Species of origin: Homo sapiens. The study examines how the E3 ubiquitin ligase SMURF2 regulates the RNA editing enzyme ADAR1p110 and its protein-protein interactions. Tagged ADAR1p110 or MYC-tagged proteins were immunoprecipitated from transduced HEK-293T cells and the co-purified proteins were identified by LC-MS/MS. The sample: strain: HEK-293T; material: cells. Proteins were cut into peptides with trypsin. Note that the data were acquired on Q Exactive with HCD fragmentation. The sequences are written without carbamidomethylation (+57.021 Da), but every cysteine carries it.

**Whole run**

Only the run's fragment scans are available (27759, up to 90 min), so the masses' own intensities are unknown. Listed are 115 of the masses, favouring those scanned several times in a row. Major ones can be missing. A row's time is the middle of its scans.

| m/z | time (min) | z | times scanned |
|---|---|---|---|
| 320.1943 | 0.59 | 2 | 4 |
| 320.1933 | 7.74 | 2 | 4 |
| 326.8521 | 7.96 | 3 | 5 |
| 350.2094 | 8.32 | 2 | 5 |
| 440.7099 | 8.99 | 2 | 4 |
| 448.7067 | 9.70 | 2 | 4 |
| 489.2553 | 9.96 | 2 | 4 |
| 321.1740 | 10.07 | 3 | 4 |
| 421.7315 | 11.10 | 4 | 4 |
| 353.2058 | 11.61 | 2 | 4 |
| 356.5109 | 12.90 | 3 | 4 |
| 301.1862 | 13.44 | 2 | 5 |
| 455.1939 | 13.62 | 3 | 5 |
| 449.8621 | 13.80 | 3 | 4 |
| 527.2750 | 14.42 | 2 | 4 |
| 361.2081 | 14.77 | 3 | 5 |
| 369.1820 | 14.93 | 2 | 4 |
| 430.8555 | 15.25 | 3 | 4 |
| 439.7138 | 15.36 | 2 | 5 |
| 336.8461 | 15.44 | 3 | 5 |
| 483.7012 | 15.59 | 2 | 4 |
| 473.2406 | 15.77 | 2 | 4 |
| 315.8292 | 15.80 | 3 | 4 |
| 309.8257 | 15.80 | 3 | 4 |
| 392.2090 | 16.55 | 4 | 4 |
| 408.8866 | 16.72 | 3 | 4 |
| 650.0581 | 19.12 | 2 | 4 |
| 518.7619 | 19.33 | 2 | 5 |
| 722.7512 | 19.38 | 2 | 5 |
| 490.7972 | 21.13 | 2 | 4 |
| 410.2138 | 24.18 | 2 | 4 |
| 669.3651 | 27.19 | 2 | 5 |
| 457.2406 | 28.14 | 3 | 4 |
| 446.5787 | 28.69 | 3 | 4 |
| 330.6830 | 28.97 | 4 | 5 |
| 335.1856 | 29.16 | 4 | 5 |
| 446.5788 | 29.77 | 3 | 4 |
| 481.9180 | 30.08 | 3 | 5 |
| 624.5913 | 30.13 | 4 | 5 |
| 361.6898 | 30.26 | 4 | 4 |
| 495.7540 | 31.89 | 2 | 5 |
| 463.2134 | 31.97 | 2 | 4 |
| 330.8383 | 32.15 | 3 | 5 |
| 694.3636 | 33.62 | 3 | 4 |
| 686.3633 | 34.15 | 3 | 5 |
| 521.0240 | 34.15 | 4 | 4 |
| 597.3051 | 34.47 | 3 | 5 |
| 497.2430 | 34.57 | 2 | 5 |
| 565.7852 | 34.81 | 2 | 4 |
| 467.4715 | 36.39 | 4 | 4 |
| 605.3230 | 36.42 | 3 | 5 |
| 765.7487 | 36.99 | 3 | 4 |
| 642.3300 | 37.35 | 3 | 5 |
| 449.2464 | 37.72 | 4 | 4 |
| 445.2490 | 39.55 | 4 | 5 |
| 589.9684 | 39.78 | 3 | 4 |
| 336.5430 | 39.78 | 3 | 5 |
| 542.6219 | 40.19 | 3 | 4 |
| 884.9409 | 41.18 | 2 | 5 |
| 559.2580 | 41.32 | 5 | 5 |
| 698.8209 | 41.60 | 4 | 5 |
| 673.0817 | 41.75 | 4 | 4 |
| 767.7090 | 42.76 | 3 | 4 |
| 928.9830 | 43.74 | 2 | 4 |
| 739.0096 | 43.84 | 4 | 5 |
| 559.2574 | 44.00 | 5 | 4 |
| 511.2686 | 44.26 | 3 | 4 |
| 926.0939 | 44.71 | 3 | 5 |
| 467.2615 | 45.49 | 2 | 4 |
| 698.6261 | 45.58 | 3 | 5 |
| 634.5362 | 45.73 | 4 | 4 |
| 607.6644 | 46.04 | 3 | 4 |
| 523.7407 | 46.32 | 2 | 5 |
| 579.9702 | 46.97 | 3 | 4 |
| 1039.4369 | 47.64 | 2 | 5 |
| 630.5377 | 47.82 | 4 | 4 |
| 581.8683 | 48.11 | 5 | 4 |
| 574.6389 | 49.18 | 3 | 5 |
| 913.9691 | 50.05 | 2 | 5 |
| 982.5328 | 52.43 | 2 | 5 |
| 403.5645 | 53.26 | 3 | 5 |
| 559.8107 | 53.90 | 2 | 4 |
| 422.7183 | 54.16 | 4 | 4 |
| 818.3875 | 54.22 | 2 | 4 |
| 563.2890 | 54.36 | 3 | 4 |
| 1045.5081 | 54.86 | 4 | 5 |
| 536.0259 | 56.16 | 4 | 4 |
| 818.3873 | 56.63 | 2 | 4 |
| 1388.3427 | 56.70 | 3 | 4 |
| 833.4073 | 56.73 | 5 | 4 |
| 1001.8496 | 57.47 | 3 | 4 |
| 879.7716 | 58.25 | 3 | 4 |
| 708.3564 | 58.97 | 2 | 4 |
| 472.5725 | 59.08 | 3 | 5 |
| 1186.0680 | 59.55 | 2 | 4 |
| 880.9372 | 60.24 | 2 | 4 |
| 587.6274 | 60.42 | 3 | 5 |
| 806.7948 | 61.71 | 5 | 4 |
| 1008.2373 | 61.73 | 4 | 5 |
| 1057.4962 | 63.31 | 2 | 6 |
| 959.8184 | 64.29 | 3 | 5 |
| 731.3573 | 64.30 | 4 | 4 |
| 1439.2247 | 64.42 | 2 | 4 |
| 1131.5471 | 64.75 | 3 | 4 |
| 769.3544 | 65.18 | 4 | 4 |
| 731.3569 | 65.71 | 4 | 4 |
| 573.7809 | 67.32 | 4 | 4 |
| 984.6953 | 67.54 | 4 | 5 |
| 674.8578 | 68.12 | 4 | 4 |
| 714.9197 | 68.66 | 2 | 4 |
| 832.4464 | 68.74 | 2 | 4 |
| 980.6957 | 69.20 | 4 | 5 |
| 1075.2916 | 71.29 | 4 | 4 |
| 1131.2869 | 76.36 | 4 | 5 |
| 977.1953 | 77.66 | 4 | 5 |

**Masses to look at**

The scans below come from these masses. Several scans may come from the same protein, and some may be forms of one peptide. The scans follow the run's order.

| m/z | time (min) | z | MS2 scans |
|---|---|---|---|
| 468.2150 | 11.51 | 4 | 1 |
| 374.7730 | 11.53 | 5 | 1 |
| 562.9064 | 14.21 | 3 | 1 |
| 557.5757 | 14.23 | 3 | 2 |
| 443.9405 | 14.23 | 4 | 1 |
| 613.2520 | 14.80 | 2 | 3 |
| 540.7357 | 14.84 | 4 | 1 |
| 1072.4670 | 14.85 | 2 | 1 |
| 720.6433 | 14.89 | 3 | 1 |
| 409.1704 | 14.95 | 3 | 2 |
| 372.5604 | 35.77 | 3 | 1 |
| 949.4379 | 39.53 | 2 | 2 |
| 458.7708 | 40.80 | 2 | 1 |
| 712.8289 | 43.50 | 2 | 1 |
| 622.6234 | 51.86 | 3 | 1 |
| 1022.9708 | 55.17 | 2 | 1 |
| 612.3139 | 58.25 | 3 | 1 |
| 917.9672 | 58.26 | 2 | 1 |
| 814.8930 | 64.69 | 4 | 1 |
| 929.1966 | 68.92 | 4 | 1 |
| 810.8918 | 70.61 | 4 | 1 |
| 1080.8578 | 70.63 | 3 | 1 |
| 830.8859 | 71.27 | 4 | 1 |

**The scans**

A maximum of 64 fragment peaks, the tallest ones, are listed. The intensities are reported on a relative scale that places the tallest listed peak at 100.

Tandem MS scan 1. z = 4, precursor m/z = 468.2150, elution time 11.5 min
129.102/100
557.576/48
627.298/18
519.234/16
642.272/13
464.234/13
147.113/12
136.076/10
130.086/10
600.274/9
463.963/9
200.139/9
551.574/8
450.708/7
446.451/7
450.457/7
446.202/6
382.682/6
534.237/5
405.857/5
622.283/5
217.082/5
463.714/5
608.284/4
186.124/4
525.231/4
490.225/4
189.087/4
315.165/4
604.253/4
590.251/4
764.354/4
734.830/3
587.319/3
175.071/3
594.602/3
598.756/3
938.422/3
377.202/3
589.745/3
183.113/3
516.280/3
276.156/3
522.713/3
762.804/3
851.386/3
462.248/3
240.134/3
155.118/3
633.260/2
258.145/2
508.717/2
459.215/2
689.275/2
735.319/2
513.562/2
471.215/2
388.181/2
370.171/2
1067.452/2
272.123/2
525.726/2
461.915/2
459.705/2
Ranking:
1) AKDSGKSEESSHYSTEK (confidence 99%)
Fragment matches: 129.10 -> y1-H2O, 130.09 -> y1-NH3, 136.08 -> Y immonium, 147.11 -> y1, 175.07 -> SS internal, 183.11 -> b2-NH3, 186.12 -> GK internal, 189.09 -> ST internal, 200.14 -> b2, 217.08 -> SE internal, 258.15 -> y2-H2O, 276.16 -> y2, 315.17 -> b3, 377.20 -> y3, 382.68 -> y6^2+, 388.18 -> KDSG internal, 450.46 -> y16^4+, 450.71 -> y16^4+ isotope, 459.22 -> b5, 463.71 -> parent-H2O^4+, 463.96 -> parent-NH3^4+, 464.23 -> y4, 471.22 -> y12^3+, 490.23 -> y13^3+, 519.23 -> y14^3+, 525.23 -> y9-H2O^2+, 525.73 -> y9-NH3^2+, 534.24 -> y9^2+, 557.58 -> y15^3+, 587.32 -> b6, 589.75 -> y10-H2O^2+, 590.25 -> y10-H2O^2+ isotope, 598.76 -> y10^2+, 600.27 -> y16^3+, 622.28 -> b12^2+, 627.30 -> y5, 642.27 -> y11^2+, 734.83 -> y13^2+, 764.35 -> y6, 851.39 -> y7, 938.42 -> y8

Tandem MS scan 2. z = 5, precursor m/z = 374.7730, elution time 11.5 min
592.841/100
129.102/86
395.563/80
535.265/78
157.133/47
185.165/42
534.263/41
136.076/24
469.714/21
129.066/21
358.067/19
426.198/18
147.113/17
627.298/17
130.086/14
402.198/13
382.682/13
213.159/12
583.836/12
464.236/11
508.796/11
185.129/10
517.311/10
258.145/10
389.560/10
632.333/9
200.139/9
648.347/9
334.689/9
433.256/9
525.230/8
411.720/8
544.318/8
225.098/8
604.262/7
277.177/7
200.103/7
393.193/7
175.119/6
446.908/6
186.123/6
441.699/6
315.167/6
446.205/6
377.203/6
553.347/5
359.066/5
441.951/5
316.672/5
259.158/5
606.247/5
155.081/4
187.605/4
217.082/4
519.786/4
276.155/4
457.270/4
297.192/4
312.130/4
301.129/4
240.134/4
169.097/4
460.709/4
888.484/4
Same neutral mass as scan 1, in a different charge state and at about the same time. Shared peaks include scan 1's b2, b3, y1, y2, y3, y4, y5 and y6^2+.
Ranking:
1) AKDSGKSEESSHYSTEK (confidence 90%)
Fragment matches: 129.10 -> y1-H2O, 130.09 -> y1-NH3, 136.08 -> Y immonium, 147.11 -> y1, 200.14 -> b2, 258.15 -> y2-H2O, 276.16 -> y2, 312.13 -> SSH internal, 315.17 -> b3, 377.20 -> y3, 382.68 -> y6^2+, 393.19 -> b8-H2O^2+, 402.20 -> b4, 426.20 -> y7^2+, 460.71 -> y8-H2O^2+, 464.24 -> y4, 469.71 -> y8^2+, 525.23 -> y9-H2O^2+, 627.30 -> y5

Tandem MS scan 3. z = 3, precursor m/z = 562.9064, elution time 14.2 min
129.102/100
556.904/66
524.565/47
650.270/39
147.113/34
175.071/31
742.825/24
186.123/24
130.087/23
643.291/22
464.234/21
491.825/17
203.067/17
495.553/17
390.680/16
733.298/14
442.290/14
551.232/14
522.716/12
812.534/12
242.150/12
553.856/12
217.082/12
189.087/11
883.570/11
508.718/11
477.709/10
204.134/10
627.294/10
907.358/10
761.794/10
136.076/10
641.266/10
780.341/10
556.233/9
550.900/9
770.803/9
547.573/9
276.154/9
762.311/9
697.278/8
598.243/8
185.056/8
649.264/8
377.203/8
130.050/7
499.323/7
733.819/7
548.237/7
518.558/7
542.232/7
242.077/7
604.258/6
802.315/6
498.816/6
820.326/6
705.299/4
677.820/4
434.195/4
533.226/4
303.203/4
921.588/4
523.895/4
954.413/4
Compared with scan 2, this peptide measures about 183.13 Da lighter. Shared peaks include scan 2's y1, y2, y3, y4 and y5.
Ranking:
1) DSGKSEESSH[Oxidation]YSTEK (confidence 60%)
Fragment matches: 129.10 -> y1-H2O, 130.09 -> y1-NH3, 136.08 -> Y immonium, 147.11 -> y1, 175.07 -> a2, 185.06 -> b2-H2O, 186.12 -> GK internal, 189.09 -> ST internal, 203.07 -> b2, 217.08 -> SE internal, 242.08 -> b3-H2O, 276.15 -> y2, 377.20 -> y3, 390.68 -> y6^2+, 434.20 -> y7^2+, 464.23 -> y4, 477.71 -> y8^2+, 495.55 -> y13^3+, 524.57 -> y14^3+, 533.23 -> y9-H2O^2+, 542.23 -> y9^2+, 556.90 -> parent-H2O^3+, 598.24 -> y10-NH3^2+, 604.26 -> b6, 627.29 -> y5, 641.27 -> y11-H2O^2+, 650.27 -> y11^2+, 697.28 -> b13-H2O^2+, 705.30 -> a7, 733.30 -> b7, 733.82 -> y13-H2O^2+, 742.83 -> y13^2+, 761.79 -> b14-H2O^2+, 770.80 -> b14^2+, 780.34 -> y6, 802.32 -> b8-H2O, 820.33 -> b8, 907.36 -> b9, 954.41 -> y8

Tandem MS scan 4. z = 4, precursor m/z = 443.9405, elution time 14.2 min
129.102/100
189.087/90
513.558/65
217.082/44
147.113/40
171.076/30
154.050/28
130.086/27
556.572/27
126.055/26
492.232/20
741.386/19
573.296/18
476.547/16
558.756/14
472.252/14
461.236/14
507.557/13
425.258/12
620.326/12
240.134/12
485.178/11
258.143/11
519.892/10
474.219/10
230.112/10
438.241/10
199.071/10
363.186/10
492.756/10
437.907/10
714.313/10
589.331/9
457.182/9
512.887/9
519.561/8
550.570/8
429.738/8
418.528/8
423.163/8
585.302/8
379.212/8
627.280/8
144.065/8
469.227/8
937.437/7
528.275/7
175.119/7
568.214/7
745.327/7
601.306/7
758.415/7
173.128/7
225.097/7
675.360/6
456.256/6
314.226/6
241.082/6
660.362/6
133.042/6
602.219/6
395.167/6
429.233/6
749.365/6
Ranking:
1) SEESSH[Oxidation]YSTEKESEK (confidence 55%)
Fragment matches: 129.10 -> y1-H2O, 130.09 -> y1-NH3, 147.11 -> y1, 189.09 -> a2, 199.07 -> b2-H2O, 217.08 -> b2, 258.14 -> y2-H2O, 363.19 -> y3, 418.53 -> y10^3+, 469.23 -> y8^2+, 474.22 -> y4-H2O, 476.55 -> y12^3+, 492.23 -> y4, 519.56 -> y13^3+, 519.89 -> y13^3+ isotope, 568.21 -> b10-H2O^2+, 620.33 -> y5, 627.28 -> y10^2+, 714.31 -> y12^2+, 749.37 -> y6, 937.44 -> y8

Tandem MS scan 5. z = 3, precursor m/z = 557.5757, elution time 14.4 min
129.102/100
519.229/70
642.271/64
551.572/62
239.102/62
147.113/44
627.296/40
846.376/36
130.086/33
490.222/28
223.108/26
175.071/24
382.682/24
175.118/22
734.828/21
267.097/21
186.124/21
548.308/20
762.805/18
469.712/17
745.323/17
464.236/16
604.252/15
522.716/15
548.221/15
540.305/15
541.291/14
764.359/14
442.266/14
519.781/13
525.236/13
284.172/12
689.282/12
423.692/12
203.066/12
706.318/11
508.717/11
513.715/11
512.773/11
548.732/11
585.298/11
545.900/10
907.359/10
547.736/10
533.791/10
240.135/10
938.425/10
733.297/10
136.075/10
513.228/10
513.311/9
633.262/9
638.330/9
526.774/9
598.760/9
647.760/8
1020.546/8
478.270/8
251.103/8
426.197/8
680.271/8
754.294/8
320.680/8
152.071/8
Against scan 2, the neutral mass is about 199.12 Da lighter. Recurring here: scan 2's y1, y4, y5, y6^2+, y7^2+ and y8^2+.
Ranking:
1) DSGKSEESSHYSTEK (confidence 99%)
Fragment matches: 129.10 -> y1-H2O, 130.09 -> y1-NH3, 136.08 -> Y immonium, 147.11 -> y1, 175.07 -> a2, 186.12 -> GK internal, 203.07 -> b2, 223.11 -> YS-CO internal, 251.10 -> YS internal, 382.68 -> y6^2+, 426.20 -> y7^2+, 464.24 -> y4, 469.71 -> y8^2+, 490.22 -> y13^3+, 519.23 -> y14^3+, 522.72 -> b10^2+, 551.57 -> parent-H2O^3+, 598.76 -> y10^2+, 604.25 -> b6, 627.30 -> y5, 633.26 -> y11-H2O^2+, 642.27 -> y11^2+, 647.76 -> b12^2+, 689.28 -> b13-H2O^2+, 706.32 -> y12^2+, 733.30 -> b7, 734.83 -> y13^2+, 754.29 -> b14-NH3^2+, 762.81 -> b14^2+, 764.36 -> y6, 907.36 -> b9, 938.43 -> y8

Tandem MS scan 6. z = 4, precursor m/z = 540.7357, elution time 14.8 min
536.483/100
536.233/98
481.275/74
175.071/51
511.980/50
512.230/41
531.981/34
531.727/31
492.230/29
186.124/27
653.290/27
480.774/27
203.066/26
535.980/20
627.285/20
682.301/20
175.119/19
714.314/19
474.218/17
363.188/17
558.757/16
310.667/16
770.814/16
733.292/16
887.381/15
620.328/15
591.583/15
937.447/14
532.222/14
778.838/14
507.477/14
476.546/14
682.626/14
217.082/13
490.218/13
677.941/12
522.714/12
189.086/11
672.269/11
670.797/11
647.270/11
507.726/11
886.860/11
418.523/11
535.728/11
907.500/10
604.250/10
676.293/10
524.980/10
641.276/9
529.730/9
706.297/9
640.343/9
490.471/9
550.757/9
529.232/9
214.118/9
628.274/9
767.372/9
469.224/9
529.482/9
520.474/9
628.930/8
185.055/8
Against scan 5, this peptide measures about 489.21 Da heavier. Recurring here: scan 5's b2, b6 and b7. Moved by the same mass, divided by the ion's charge: scan 5's y6^2+ to 627.29 (y10^2+ here), y7^2+ to 670.80 (y11^2+ here), y8^2+ to 714.31 (y12^2+ here), y11^2+ to 886.86 (y15^2+ here), y13^3+ to 653.29 (y17^3+ here).
Ranking:
1) DSGKSEESSH[Oxidation]YSTEKESEK (confidence 70%)
Fragment matches: 175.07 -> a2, 185.06 -> b2-H2O, 186.12 -> GK internal, 189.09 -> ST internal, 203.07 -> b2, 217.08 -> SE internal, 310.67 -> y5^2+, 363.19 -> y3, 418.52 -> y10^3+, 469.22 -> y8^2+, 474.22 -> y4-H2O, 476.55 -> y12^3+, 490.22 -> y17^4+, 490.47 -> y17^4+ isotope, 492.23 -> y4, 511.98 -> y18^4+, 512.23 -> y18^4+ isotope, 536.23 -> parent-H2O^4+, 536.48 -> parent-NH3^4+, 550.76 -> y9^2+, 591.58 -> y15^3+, 604.25 -> b6, 620.33 -> y5, 627.29 -> y10^2+, 628.93 -> b17^3+, 653.29 -> y17^3+, 670.80 -> y11^2+, 682.30 -> y18^3+, 706.30 -> b13^2+, 714.31 -> y12^2+, 733.29 -> b7, 770.81 -> b14^2+, 778.84 -> y13^2+, 886.86 -> y15^2+, 937.45 -> y8

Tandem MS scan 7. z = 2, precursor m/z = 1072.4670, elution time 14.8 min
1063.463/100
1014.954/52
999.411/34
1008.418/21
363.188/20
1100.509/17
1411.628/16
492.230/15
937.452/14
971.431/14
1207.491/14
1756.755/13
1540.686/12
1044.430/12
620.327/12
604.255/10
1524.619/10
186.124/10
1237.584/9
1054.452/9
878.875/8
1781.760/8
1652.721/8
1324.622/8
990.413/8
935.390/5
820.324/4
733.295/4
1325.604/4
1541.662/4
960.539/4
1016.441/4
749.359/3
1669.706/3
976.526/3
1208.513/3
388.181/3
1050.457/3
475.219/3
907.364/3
Against scan 5, the neutral mass is about 473.21 Da heavier. The peaks in common include that scan's b6, b7 and b9. Moved by the same mass, divided by the ion's charge: that scan's b14^2+ to 999.41 (b18^2+ here), y1 to 620.33 (y5 here), y4 to 937.45 (y8 here), y5 to 1100.51 (y9 here), y6 to 1237.58 (y10 here).
Ranking:
1) DSGKSEESSHYSTEKESEK (confidence 99%)
Fragment matches: 186.12 -> GK internal, 363.19 -> y3, 388.18 -> b4, 475.22 -> b5, 492.23 -> y4, 604.26 -> b6, 620.33 -> y5, 733.30 -> b7, 749.36 -> y6, 820.32 -> b8, 878.88 -> y15^2+, 907.36 -> b9, 937.45 -> y8, 971.43 -> y17^2+, 990.41 -> b18-H2O^2+, 999.41 -> b18^2+, 1014.95 -> y18^2+, 1044.43 -> b10, 1063.46 -> parent-H2O^2+, 1100.51 -> y9, 1207.49 -> b11, 1237.58 -> y10, 1324.62 -> y11, 1411.63 -> y12, 1524.62 -> b14, 1540.69 -> y13, 1652.72 -> b15, 1669.71 -> y14, 1756.76 -> y15, 1781.76 -> b16

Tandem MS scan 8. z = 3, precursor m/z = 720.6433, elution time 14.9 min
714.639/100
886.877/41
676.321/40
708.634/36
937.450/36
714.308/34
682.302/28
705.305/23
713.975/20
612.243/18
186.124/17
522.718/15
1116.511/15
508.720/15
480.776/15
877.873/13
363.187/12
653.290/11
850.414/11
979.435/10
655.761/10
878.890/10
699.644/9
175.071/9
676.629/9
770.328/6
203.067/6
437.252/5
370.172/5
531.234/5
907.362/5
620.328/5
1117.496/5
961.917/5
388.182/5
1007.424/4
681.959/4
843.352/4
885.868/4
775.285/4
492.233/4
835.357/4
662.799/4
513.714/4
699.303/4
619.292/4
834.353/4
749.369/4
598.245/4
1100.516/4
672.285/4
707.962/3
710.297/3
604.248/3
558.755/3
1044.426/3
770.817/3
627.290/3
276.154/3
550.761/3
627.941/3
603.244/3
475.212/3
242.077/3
Ranking: unidentified

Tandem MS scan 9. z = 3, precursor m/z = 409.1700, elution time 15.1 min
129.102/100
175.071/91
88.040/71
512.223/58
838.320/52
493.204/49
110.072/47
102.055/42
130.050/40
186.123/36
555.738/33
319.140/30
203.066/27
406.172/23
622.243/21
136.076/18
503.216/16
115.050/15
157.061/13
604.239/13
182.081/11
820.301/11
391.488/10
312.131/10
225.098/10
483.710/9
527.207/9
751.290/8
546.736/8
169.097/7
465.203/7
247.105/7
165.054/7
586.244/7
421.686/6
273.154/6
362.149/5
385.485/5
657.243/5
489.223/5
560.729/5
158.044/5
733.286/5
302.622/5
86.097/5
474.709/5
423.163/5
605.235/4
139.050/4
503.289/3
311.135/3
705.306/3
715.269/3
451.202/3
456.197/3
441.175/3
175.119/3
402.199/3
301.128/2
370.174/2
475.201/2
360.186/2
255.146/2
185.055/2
Against scan 5, this peptide measures about 445.22 Da lighter. Recurring here: that scan's b2. Shifted by that mass, divided by the ion's charge: that scan's y5 to 182.08 (y1 here), y6 to 319.14 (y2 here), y8 to 493.20 (y4 here), y8^2+ to 247.11 (y4^2+ here), y12^2+ to 483.71 (y8^2+ here).
Ranking:
1) DSGKSEESSHY (confidence 99%)
Fragment matches: 88.04 -> a1, 102.06 -> E immonium, 110.07 -> H immonium, 136.08 -> Y immonium, 175.07 -> a2, 182.08 -> y1, 185.06 -> b2-H2O, 186.12 -> GK internal, 203.07 -> b2, 225.10 -> SH internal, 247.11 -> y4^2+, 255.15 -> SGK-H2O internal, 273.15 -> SGK internal, 301.13 -> y2-H2O, 302.62 -> y5-H2O^2+, 312.13 -> SSH internal, 319.14 -> y2, 360.19 -> SGKS internal, 370.17 -> b4-H2O, 402.20 -> GKSE internal, 406.17 -> y3, 441.18 -> ESSH internal, 474.71 -> y8-H2O^2+, 483.71 -> y8^2+, 493.20 -> y4, 503.22 -> y9-H2O^2+, 512.22 -> y9^2+, 546.74 -> y10-H2O^2+, 555.74 -> y10^2+, 586.24 -> b6-H2O, 604.24 -> y5-H2O, 622.24 -> y5, 751.29 -> y6, 838.32 -> y7

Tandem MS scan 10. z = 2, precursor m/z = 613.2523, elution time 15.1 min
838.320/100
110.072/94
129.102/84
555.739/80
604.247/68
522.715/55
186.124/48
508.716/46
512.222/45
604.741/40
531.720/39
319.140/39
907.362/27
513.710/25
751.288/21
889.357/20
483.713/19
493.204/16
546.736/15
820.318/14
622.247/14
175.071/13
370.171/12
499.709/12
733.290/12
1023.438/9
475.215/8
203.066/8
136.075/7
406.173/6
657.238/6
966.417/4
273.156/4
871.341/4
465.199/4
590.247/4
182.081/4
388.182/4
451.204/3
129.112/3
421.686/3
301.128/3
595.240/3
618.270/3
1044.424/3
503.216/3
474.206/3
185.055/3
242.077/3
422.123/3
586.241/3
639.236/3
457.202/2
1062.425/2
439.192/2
Same neutral mass as scan 9, in a different charge state and at about the same time. Recurring here: that scan's y3, y4, y5, y6, y7, y8^2+, y9^2+ and y10^2+.
Ranking:
1) DSGKSEESSHY (confidence 99%)
Fragment matches: 110.07 -> H immonium, 136.08 -> Y immonium, 175.07 -> a2, 182.08 -> y1, 185.06 -> b2-H2O, 186.12 -> GK internal, 203.07 -> b2, 242.08 -> b3-H2O, 273.16 -> SGK internal, 301.13 -> y2-H2O, 319.14 -> y2, 370.17 -> b4-H2O, 388.18 -> b4, 406.17 -> y3, 457.20 -> b5-H2O, 475.22 -> b5, 483.71 -> y8^2+, 493.20 -> y4, 503.22 -> y9-H2O^2+, 512.22 -> y9^2+, 513.71 -> b10-H2O^2+, 522.72 -> b10^2+, 546.74 -> y10-H2O^2+, 555.74 -> y10^2+, 586.24 -> b6-H2O, 604.74 -> parent-NH3^2+, 622.25 -> y5, 751.29 -> y6, 838.32 -> y7, 889.36 -> b9-H2O, 907.36 -> b9, 966.42 -> y8, 1023.44 -> y9, 1044.42 -> b10

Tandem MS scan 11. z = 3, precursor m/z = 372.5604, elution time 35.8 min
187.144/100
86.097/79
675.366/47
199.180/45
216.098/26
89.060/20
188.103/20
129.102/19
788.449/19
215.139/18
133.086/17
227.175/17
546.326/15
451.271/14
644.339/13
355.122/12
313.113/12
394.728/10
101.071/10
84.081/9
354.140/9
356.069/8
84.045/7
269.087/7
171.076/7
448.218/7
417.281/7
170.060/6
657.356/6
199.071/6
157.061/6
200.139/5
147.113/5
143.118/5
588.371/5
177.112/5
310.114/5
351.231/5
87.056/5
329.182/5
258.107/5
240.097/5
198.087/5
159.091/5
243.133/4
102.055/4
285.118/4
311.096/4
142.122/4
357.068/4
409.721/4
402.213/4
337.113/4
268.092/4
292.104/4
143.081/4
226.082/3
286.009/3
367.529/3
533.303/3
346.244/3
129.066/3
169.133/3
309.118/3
Ranking:
1) TILLEEAKAK (confidence 99%)
Fragment matches: 84.05 -> E-H2O immonium, 84.08 -> K-NH3 immonium, 86.10 -> L/I immonium, 102.06 -> E immonium, 129.10 -> y1-H2O, 147.11 -> y1, 187.14 -> a2, 199.18 -> IL-CO internal, 200.14 -> y2-H2O, 215.14 -> b2, 227.18 -> IL internal, 243.13 -> LE internal, 329.18 -> y6-H2O^2+, 346.24 -> y3, 394.73 -> y7^2+, 417.28 -> y4, 451.27 -> y8^2+, 546.33 -> y5, 657.36 -> y6-H2O, 675.37 -> y6, 788.45 -> y7

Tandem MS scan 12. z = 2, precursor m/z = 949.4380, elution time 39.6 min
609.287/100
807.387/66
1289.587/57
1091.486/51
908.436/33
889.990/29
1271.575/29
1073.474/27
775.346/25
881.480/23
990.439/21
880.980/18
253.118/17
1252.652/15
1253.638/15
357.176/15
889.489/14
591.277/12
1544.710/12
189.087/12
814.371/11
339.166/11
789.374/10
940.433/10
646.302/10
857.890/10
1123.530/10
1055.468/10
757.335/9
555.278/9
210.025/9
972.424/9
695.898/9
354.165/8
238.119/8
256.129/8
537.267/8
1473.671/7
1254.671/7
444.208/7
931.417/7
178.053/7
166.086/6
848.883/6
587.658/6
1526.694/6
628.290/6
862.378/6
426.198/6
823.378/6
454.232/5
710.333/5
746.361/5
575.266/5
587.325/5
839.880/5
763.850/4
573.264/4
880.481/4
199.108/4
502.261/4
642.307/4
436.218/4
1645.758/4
Ranking:
1) ESEKTAESQTPTPSATSF (confidence 99%)
Fragment matches: 166.09 -> y1, 189.09 -> a2, 199.11 -> TP internal, 238.12 -> PSA-H2O internal, 253.12 -> y2, 256.13 -> PSA internal, 354.17 -> y3, 357.18 -> TPSA internal, 444.21 -> PSATS internal, 454.23 -> PTPSA internal, 555.28 -> PTPSAT internal, 575.27 -> b5, 591.28 -> y6-H2O, 609.29 -> y6, 628.29 -> b6-H2O, 646.30 -> b6, 710.33 -> y7, 757.34 -> b7-H2O, 763.85 -> b15-H2O^2+, 775.35 -> b7, 789.37 -> y8-H2O, 807.39 -> y8, 814.37 -> b16-H2O^2+, 823.38 -> b16^2+, 857.89 -> b17-H2O^2+, 862.38 -> b8, 908.44 -> y9, 940.43 -> parent-H2O^2+, 972.42 -> b9-H2O, 990.44 -> b9, 1073.47 -> b10-H2O, 1091.49 -> b10, 1123.53 -> y11, 1271.58 -> b12-H2O, 1289.59 -> b12, 1473.67 -> b14, 1526.69 -> b15-H2O, 1544.71 -> b15, 1645.76 -> b16

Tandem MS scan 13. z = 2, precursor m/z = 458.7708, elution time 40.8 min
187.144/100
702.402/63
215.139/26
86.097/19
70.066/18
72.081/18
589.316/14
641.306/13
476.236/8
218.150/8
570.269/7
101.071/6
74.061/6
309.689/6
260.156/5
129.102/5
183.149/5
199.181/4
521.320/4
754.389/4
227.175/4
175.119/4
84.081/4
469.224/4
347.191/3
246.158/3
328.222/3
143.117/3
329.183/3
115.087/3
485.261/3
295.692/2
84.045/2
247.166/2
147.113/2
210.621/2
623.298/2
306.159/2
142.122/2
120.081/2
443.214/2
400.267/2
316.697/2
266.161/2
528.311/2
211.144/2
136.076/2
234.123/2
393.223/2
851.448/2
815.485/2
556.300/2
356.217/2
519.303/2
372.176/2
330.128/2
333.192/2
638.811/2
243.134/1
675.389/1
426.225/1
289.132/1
Against scan 11, the neutral mass is about 199.13 Da lighter. Shared peaks include that scan's b2 and y1. Shifted by that mass: that scan's y4 to 218.15 (y2 here), y5 to 347.19 (y3 here), y6 to 476.24 (y4 here), y7 to 589.32 (y5 here).
Ranking:
1) TILLEEAK (confidence 99%)
Fragment matches: 74.06 -> a1, 84.05 -> E-H2O immonium, 84.08 -> K-NH3 immonium, 86.10 -> L/I immonium, 129.10 -> y1-H2O, 147.11 -> y1, 187.14 -> a2, 199.18 -> IL-CO internal, 215.14 -> b2, 218.15 -> y2, 227.18 -> IL internal, 243.13 -> LE internal, 328.22 -> b3, 329.18 -> y3-H2O, 330.13 -> EEA internal, 347.19 -> y3, 356.22 -> LLE internal, 372.18 -> LEE internal, 443.21 -> LEEA internal, 476.24 -> y4, 485.26 -> LLEE internal, 589.32 -> y5, 702.40 -> y6, 815.49 -> y7

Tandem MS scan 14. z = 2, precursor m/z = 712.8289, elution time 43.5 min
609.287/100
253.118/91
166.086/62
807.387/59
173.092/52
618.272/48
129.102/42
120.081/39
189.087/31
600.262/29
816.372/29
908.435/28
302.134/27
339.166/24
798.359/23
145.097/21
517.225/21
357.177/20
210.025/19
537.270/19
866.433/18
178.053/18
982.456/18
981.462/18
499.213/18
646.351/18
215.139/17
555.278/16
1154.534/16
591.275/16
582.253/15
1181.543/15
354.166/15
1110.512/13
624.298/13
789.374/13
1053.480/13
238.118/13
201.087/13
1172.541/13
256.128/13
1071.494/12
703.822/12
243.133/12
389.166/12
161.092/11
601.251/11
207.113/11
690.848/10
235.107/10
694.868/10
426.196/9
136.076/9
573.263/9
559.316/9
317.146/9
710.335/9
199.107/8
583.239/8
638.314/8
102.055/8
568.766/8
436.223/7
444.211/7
Relative to scan 12, this peptide measures about 473.22 Da lighter. Shared peaks include scan 12's y1, y2, y3, y6, y7, y8 and y9. Moved by the same mass: that scan's b7 to 302.13 (b3 here), b8 to 389.17 (b4 here), b9 to 517.23 (b5 here), b10 to 618.27 (b6 here), b12 to 816.37 (b8 here).
Ranking:
1) TAESQTPTPSATSF (confidence 99%)
Fragment matches: 102.06 -> E immonium, 120.08 -> F immonium, 145.10 -> a2, 161.09 -> TS-CO internal, 166.09 -> y1, 173.09 -> b2, 189.09 -> TS internal, 199.11 -> TP internal, 201.09 -> AE internal, 235.11 -> y2-H2O, 238.12 -> PSA-H2O internal, 253.12 -> y2, 256.13 -> PSA internal, 302.13 -> b3, 317.15 -> SQT internal, 354.17 -> y3, 357.18 -> TPSA internal, 389.17 -> b4, 444.21 -> PSATS internal, 499.21 -> b5-H2O, 517.23 -> b5, 555.28 -> PTPSAT internal, 591.28 -> y6-H2O, 600.26 -> b6-H2O, 601.25 -> b6-NH3, 609.29 -> y6, 618.27 -> b6, 703.82 -> parent-H2O^2+, 710.34 -> y7, 789.37 -> y8-H2O, 798.36 -> b8-H2O, 807.39 -> y8, 816.37 -> b8, 908.44 -> y9, 1053.48 -> b11-H2O, 1071.49 -> b11, 1154.53 -> b12-H2O, 1172.54 -> b12

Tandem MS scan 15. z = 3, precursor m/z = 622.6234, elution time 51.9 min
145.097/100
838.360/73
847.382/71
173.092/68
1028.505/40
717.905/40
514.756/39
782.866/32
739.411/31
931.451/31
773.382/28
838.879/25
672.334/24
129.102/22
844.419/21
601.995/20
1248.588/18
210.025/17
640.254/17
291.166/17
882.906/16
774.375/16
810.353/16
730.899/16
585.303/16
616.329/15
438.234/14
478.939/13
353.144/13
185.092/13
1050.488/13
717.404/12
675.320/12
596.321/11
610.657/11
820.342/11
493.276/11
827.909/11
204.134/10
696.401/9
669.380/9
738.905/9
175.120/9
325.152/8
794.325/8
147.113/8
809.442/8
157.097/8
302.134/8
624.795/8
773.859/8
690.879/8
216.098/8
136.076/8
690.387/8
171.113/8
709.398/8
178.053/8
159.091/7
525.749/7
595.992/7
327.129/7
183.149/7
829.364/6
Ranking: none found

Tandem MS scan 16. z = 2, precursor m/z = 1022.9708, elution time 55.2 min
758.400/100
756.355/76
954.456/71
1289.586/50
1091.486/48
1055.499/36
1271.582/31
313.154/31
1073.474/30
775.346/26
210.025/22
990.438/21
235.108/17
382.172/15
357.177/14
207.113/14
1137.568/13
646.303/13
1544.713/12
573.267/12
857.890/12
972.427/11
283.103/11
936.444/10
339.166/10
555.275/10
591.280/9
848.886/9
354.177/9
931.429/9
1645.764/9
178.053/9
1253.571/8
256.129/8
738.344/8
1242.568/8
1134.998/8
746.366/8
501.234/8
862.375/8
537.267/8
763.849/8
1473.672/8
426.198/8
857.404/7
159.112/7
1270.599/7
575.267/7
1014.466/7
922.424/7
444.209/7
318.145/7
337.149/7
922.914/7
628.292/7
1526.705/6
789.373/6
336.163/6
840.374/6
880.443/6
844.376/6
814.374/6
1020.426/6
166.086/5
Compared with scan 12, this peptide measures about 147.07 Da heavier. Shared peaks include that scan's b8, b9, b10, b12, b14, b15, b16 and y1. Shifted by that mass: scan 12's y3 to 501.23 (y4 here), y6 to 756.36 (y7 here), y7 to 857.40 (y8 here), y8 to 954.46 (y9 here), y9 to 1055.50 (y10 here).
Ranking:
1) ESEKTAESQTPTPSATSFF (confidence 99%)
Fragment matches: 166.09 -> y1, 207.11 -> SF-CO internal, 235.11 -> SF internal, 256.13 -> PSA internal, 313.15 -> y2, 357.18 -> TPSA internal, 382.17 -> y3-H2O, 444.21 -> PSATS internal, 501.23 -> y4, 555.28 -> PTPSAT internal, 575.27 -> b5, 591.28 -> PSATSF internal, 628.29 -> b6-H2O, 646.30 -> b6, 738.34 -> y7-H2O, 756.36 -> y7, 763.85 -> b15-H2O^2+, 775.35 -> b7, 814.37 -> b16-H2O^2+, 844.38 -> b8-H2O, 857.40 -> y8, 857.89 -> b17-H2O^2+, 862.38 -> b8, 931.43 -> b18-H2O^2+, 936.44 -> y9-H2O, 954.46 -> y9, 972.43 -> b9-H2O, 990.44 -> b9, 1014.47 -> parent-NH3^2+, 1055.50 -> y10, 1073.47 -> b10-H2O, 1091.49 -> b10, 1253.57 -> y12-NH3, 1270.60 -> y12, 1271.58 -> b12-H2O, 1289.59 -> b12, 1473.67 -> b14, 1526.71 -> b15-H2O, 1544.71 -> b15, 1645.76 -> b16

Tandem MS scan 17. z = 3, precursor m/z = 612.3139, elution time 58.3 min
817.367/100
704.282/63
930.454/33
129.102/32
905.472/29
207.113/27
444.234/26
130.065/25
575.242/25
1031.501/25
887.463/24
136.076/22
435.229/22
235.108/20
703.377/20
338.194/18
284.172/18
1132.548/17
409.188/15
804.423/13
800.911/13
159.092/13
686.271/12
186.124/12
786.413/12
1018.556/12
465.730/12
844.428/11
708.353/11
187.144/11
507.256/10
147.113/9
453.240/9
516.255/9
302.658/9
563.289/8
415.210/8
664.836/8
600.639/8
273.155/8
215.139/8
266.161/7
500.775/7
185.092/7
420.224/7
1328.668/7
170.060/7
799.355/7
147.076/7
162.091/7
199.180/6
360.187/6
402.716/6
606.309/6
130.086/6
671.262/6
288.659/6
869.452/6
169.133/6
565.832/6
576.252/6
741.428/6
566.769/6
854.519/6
Ranking:
1) FSGKSPVTTLLECMHK (confidence 99%)
Fragment matches: 129.10 -> y1-H2O, 130.09 -> y1-NH3, 147.11 -> y1, 185.09 -> SP internal, 186.12 -> GK internal, 187.14 -> TL-CO internal, 207.11 -> a2, 215.14 -> TL internal, 235.11 -> b2, 266.16 -> y2-H2O, 273.16 -> SGK internal, 284.17 -> y2, 302.66 -> b6^2+, 360.19 -> SGKS internal, 402.72 -> b8^2+, 409.19 -> y6^2+, 415.21 -> y3, 420.22 -> b4, 444.23 -> b9-H2O^2+, 453.24 -> b9^2+, 465.73 -> y7^2+, 500.78 -> b10-H2O^2+, 507.26 -> b5, 516.26 -> y8^2+, 563.29 -> y15^3+, 575.24 -> y4, 606.31 -> parent-H2O^3+, 664.84 -> y11^2+, 686.27 -> y5-H2O, 703.38 -> b7, 704.28 -> y5, 708.35 -> y12^2+, 786.41 -> b8-H2O, 799.36 -> y6-H2O, 800.91 -> y14^2+, 804.42 -> b8, 817.37 -> y6, 844.43 -> y15^2+, 887.46 -> b9-H2O, 905.47 -> b9, 930.45 -> y7, 1018.56 -> b10, 1031.50 -> y8, 1132.55 -> y9, 1328.67 -> y11

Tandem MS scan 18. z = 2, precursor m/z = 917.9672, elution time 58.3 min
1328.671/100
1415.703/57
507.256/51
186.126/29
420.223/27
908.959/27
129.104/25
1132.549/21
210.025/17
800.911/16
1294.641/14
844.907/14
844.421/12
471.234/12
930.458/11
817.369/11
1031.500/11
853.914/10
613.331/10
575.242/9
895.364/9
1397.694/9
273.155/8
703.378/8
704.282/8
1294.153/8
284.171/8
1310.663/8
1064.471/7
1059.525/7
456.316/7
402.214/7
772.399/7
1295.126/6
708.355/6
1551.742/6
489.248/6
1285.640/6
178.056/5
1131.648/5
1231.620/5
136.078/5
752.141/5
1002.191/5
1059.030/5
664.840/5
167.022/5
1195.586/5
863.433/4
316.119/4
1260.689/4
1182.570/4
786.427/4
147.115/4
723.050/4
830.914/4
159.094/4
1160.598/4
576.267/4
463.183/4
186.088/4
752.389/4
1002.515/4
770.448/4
Same neutral mass as scan 17, at another charge and at about the same time. Shared peaks include scan 17's y7, y8, y9, y11, y11^2+, y12^2+, y14^2+ and y15^2+.
Ranking:
1) FSGKSPVTTLLECMHK (confidence 99%)
Fragment matches: 147.12 -> y1, 273.16 -> SGK internal, 284.17 -> y2, 402.21 -> b4-H2O, 420.22 -> b4, 489.25 -> b5-H2O, 507.26 -> b5, 575.24 -> y4, 664.84 -> y11^2+, 703.38 -> b7, 704.28 -> y5, 708.36 -> y12^2+, 772.40 -> y13^2+, 800.91 -> y14^2+, 817.37 -> y6, 844.42 -> y15^2+, 844.91 -> b15^2+, 908.96 -> parent-H2O^2+, 930.46 -> y7, 1031.50 -> y8, 1131.65 -> b11, 1132.55 -> y9, 1231.62 -> y10, 1260.69 -> b12, 1310.66 -> y11-H2O, 1328.67 -> y11, 1397.69 -> y12-H2O, 1415.70 -> y12, 1551.74 -> b14

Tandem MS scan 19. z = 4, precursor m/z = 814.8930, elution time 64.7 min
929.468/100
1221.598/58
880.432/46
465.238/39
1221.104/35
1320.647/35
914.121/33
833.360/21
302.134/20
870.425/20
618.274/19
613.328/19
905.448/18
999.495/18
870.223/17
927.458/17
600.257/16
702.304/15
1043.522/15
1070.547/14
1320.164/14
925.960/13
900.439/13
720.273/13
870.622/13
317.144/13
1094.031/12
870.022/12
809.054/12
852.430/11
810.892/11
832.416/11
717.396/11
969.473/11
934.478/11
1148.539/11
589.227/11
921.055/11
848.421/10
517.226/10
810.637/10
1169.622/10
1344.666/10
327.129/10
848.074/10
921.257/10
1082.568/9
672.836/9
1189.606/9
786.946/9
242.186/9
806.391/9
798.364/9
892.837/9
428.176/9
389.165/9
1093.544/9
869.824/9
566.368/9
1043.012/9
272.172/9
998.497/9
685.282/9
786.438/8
Against scan 14, the neutral mass is about 1831.90 Da heavier. Shared peaks include scan 14's b3, b4, b5 and b6.
Ranking:
1) TAESQTPTPSATSFFSGKSPVTTLLECM[Oxidation]HK (confidence 99%)
Fragment matches: 302.13 -> b3, 317.14 -> SQT internal, 389.17 -> b4, 517.23 -> b5, 600.26 -> b6-H2O, 618.27 -> b6, 672.84 -> y11^2+, 720.27 -> y5, 798.36 -> b8-H2O, 810.64 -> parent-NH3^4+, 810.89 -> parent-NH3^4+ isotope, 833.36 -> y6, 848.07 -> y23^3+, 852.43 -> y15^2+, 880.43 -> y24^3+, 914.12 -> y25^3+, 925.96 -> y16^2+, 999.50 -> y17^2+, 1043.01 -> y18^2+, 1043.52 -> y18^2+ isotope, 1093.54 -> y19^2+, 1148.54 -> y9, 1221.10 -> y22^2+, 1221.60 -> y22^2+ isotope, 1320.16 -> y24^2+, 1344.67 -> y11

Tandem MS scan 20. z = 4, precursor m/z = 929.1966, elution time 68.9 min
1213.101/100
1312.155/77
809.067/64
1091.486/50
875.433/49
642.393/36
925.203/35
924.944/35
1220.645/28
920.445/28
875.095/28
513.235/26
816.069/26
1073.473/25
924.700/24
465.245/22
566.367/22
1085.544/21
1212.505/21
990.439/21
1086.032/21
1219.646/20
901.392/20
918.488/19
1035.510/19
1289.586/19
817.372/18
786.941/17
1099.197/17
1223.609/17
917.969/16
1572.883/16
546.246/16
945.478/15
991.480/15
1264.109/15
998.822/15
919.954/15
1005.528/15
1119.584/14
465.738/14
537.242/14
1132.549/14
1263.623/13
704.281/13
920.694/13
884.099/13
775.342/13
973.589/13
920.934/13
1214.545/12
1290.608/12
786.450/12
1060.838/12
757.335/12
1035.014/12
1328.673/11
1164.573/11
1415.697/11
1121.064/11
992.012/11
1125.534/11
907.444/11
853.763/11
Against scan 16, this peptide measures about 1668.83 Da heavier. Shared peaks include that scan's b7, b9, b10 and b12.
Ranking:
1) ESEKTAESQTPTPSATSFFSGKSPVTTLLECMHK (confidence 99%)
Fragment matches: 537.24 -> b10-H2O^2+, 546.25 -> b10^2+, 704.28 -> y5, 757.34 -> b7-H2O, 775.34 -> b7, 809.07 -> y22^3+, 817.37 -> y6, 875.10 -> y24^3+, 875.43 -> y24^3+ isotope, 917.97 -> y16^2+, 924.70 -> parent-H2O^4+, 924.94 -> parent-NH3^4+, 925.20 -> parent-NH3^4+ isotope, 990.44 -> b9, 1035.01 -> y18^2+, 1035.51 -> y18^2+ isotope, 1073.47 -> b10-H2O, 1085.54 -> y19^2+, 1091.49 -> b10, 1121.06 -> y20^2+, 1132.55 -> y9, 1164.57 -> y21^2+, 1213.10 -> y22^2+, 1263.62 -> y23^2+, 1289.59 -> b12, 1312.16 -> y24^2+, 1328.67 -> y11, 1415.70 -> y12

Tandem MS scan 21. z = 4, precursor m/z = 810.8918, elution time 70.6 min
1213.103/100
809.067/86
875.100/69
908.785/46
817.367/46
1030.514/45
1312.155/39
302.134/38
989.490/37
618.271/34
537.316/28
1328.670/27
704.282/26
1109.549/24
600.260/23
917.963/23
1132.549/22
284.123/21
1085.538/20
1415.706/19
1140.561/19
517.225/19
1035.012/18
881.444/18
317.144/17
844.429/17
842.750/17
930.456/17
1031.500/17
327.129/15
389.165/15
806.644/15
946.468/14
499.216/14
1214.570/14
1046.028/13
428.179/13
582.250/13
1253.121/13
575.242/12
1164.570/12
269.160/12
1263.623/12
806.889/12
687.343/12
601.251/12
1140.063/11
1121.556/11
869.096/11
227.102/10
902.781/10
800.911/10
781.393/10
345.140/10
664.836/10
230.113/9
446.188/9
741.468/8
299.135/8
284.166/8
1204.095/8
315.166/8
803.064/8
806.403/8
Against scan 19, this peptide measures about 16.00 Da lighter. Recurring here: scan 19's b3, b4, b5 and b6. Shifted by that mass, divided by the ion's charge: scan 19's y5 to 704.28, y6 to 817.37, y9 to 1132.55, y11 to 1328.67, y11^2+ to 664.84.
Ranking:
1) TAESQTPTPSATSFFSGKSPVTTLLECMHK (confidence 99%)
Fragment matches: 230.11 -> QT internal, 284.12 -> b3-H2O, 299.14 -> SQT-H2O internal, 302.13 -> b3, 317.14 -> SQT internal, 327.13 -> ESQ-H2O internal, 345.14 -> ESQ internal, 389.17 -> b4, 446.19 -> ESQT internal, 499.22 -> b5-H2O, 517.23 -> b5, 575.24 -> y4, 600.26 -> b6-H2O, 601.25 -> b6-NH3, 618.27 -> b6, 664.84 -> y11^2+, 704.28 -> y5, 800.91 -> y14^2+, 806.64 -> parent-NH3^4+, 806.89 -> parent-NH3^4+ isotope, 809.07 -> y22^3+, 817.37 -> y6, 842.75 -> y23^3+, 844.43 -> y15^2+, 875.10 -> y24^3+, 908.79 -> y25^3+, 917.96 -> y16^2+, 930.46 -> y7, 1031.50 -> y8, 1035.01 -> y18^2+, 1085.54 -> y19^2+, 1132.55 -> y9, 1164.57 -> y21^2+, 1204.10 -> b24-NH3^2+, 1213.10 -> y22^2+, 1263.62 -> y23^2+, 1312.16 -> y24^2+, 1328.67 -> y11, 1415.71 -> y12

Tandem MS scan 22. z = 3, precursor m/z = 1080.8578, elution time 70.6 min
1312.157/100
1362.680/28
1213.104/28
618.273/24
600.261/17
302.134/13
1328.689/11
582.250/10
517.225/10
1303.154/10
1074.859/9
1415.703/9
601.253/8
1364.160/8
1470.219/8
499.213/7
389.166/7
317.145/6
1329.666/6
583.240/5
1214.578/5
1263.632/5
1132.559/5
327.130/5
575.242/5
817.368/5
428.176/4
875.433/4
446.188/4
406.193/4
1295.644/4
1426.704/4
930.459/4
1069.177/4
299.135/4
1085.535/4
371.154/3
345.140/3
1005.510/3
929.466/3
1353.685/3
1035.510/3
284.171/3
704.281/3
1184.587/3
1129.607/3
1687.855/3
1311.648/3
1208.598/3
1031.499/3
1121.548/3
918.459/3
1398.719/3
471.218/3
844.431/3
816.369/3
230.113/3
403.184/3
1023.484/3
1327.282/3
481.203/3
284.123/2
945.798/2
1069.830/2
Same neutral mass as scan 21, in a different charge state and at about the same time. The peaks in common include scan 21's y9, y11, y12, y15^2+, y19^2+, y22^2+, y23^2+ and y24^2+.
Ranking:
1) TAESQTPTPSATSFFSGKSPVTTLLECMHK (confidence 99%)
Fragment matches: 230.11 -> QT internal, 284.12 -> b3-H2O, 284.17 -> y2, 299.14 -> SQT-H2O internal, 302.13 -> b3, 317.15 -> SQT internal, 327.13 -> ESQ-H2O internal, 345.14 -> ESQ internal, 371.15 -> b4-H2O, 389.17 -> b4, 446.19 -> ESQT internal, 499.21 -> b5-H2O, 517.23 -> b5, 575.24 -> y4, 600.26 -> b6-H2O, 601.25 -> b6-NH3, 618.27 -> b6, 704.28 -> y5, 816.37 -> b8, 817.37 -> y6, 844.43 -> y15^2+, 930.46 -> y7, 1031.50 -> y8, 1074.86 -> parent-H2O^3+, 1085.54 -> y19^2+, 1132.56 -> y9, 1213.10 -> y22^2+, 1214.58 -> y10-NH3, 1263.63 -> y23^2+, 1303.15 -> y24-H2O^2+, 1311.65 -> y11-NH3, 1312.16 -> y24^2+, 1328.69 -> y11, 1353.69 -> y25-H2O^2+, 1362.68 -> y25^2+, 1415.70 -> y12, 1426.70 -> y26^2+, 1470.22 -> y27^2+, 1687.86 -> y15

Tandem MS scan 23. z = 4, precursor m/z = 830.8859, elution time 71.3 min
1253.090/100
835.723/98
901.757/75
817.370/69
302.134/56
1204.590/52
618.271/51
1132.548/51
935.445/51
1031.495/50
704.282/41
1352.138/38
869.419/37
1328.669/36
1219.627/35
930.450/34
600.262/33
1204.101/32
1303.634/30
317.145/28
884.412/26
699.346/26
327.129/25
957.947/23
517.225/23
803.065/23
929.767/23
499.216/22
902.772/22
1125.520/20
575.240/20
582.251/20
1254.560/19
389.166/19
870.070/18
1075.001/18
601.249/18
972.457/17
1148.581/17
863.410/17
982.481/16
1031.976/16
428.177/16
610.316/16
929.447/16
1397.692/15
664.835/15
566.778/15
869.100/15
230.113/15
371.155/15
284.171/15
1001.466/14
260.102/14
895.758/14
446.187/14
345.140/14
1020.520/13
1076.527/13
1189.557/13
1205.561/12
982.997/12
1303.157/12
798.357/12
Relative to scan 22, the neutral mass is about 79.96 Da heavier. Shared peaks include that scan's y2, y4, y5, y6, y7, y8, y9 and y11. Shifted by that mass, divided by the ion's charge: that scan's y15^2+ to 884.41, y19^2+ to 1125.52, y22^2+ to 1253.09, y24^2+ to 1352.14.
Ranking:
1) TAESQTPTPSATSFFSGKS[Phospho]PVTTLLECMHK (confidence 98%)
Fragment matches: 230.11 -> QT internal, 284.17 -> y2, 302.13 -> b3, 317.15 -> SQT internal, 327.13 -> ESQ-H2O internal, 345.14 -> ESQ internal, 371.16 -> b4-H2O, 389.17 -> b4, 446.19 -> ESQT internal, 499.22 -> b5-H2O, 517.23 -> b5, 566.78 -> y9^2+, 575.24 -> y4, 600.26 -> b6-H2O, 601.25 -> b6-NH3, 618.27 -> b6, 664.84 -> y11^2+, 699.35 -> y12-H3PO4^2+, 704.28 -> y5, 798.36 -> b8-H2O, 817.37 -> y6, 835.72 -> y22^3+, 884.41 -> y15^2+, 901.76 -> y24^3+, 930.45 -> y7, 935.45 -> y25^3+, 957.95 -> y16^2+, 982.48 -> y17-H3PO4^2+, 1031.50 -> y8, 1075.00 -> y18^2+, 1076.53 -> y19-H3PO4^2+, 1125.52 -> y19^2+, 1132.55 -> y9, 1204.10 -> y22-H3PO4^2+, 1253.09 -> y22^2+, 1303.16 -> y24-H3PO4^2+, 1328.67 -> y11, 1352.14 -> y24^2+, 1397.69 -> y12-H3PO4

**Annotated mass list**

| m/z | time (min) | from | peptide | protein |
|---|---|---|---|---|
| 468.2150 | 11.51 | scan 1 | AKDSGKSEESSHYSTEK | ADAR |
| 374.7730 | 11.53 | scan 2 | AKDSGKSEESSHYSTEK | ADAR |
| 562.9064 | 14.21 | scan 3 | DSGKSEESSH[Oxidation]YSTEK (uncertain) | ADAR, if the peptide is right |
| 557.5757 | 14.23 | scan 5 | DSGKSEESSHYSTEK | ADAR |
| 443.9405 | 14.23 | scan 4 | SEESSH[Oxidation]YSTEKESEK (uncertain) | ADAR, if the peptide is right |
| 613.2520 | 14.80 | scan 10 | DSGKSEESSHY | ADAR |
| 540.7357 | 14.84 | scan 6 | DSGKSEESSH[Oxidation]YSTEKESEK (uncertain) | ADAR, if the peptide is right |
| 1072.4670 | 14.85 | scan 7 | DSGKSEESSHYSTEKESEK | ADAR |
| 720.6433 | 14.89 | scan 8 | unknown | - |
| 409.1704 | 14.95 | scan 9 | DSGKSEESSHY | ADAR |
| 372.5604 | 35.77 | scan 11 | TILLEEAKAK | ADAR |
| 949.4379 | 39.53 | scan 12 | ESEKTAESQTPTPSATSF | ADAR |
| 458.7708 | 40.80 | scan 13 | TILLEEAK | ADAR |
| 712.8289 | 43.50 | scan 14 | TAESQTPTPSATSF | ADAR |
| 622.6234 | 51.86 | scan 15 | unknown | - |
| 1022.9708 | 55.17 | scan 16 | ESEKTAESQTPTPSATSFF | ADAR |
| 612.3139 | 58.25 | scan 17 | FSGKSPVTTLLECMHK | ADAR |
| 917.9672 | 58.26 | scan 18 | FSGKSPVTTLLECMHK | ADAR |
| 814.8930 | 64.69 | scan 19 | TAESQTPTPSATSFFSGKSPVTTLLECM[Oxidation]HK | ADAR |
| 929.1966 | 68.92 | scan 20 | ESEKTAESQTPTPSATSFFSGKSPVTTLLECMHK | ADAR |
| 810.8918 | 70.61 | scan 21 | TAESQTPTPSATSFFSGKSPVTTLLECMHK | ADAR |
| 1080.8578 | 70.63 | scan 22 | TAESQTPTPSATSFFSGKSPVTTLLECMHK | ADAR |
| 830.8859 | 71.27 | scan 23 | TAESQTPTPSATSFFSGKS[Phospho]PVTTLLECMHK | ADAR |

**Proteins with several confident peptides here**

- Scans 1, 2, 5, 7, 9, 10, 11, 12, 13, 14, 16, 17, 18, 19, 20, 21, 22 and 23: 12 peptides of Double-stranded RNA-specific adenosine deaminase (ADAR, P55265). These scans cover residues 567-625 of its 1226 residues. Scans 3, 4 and 6 may belong here too.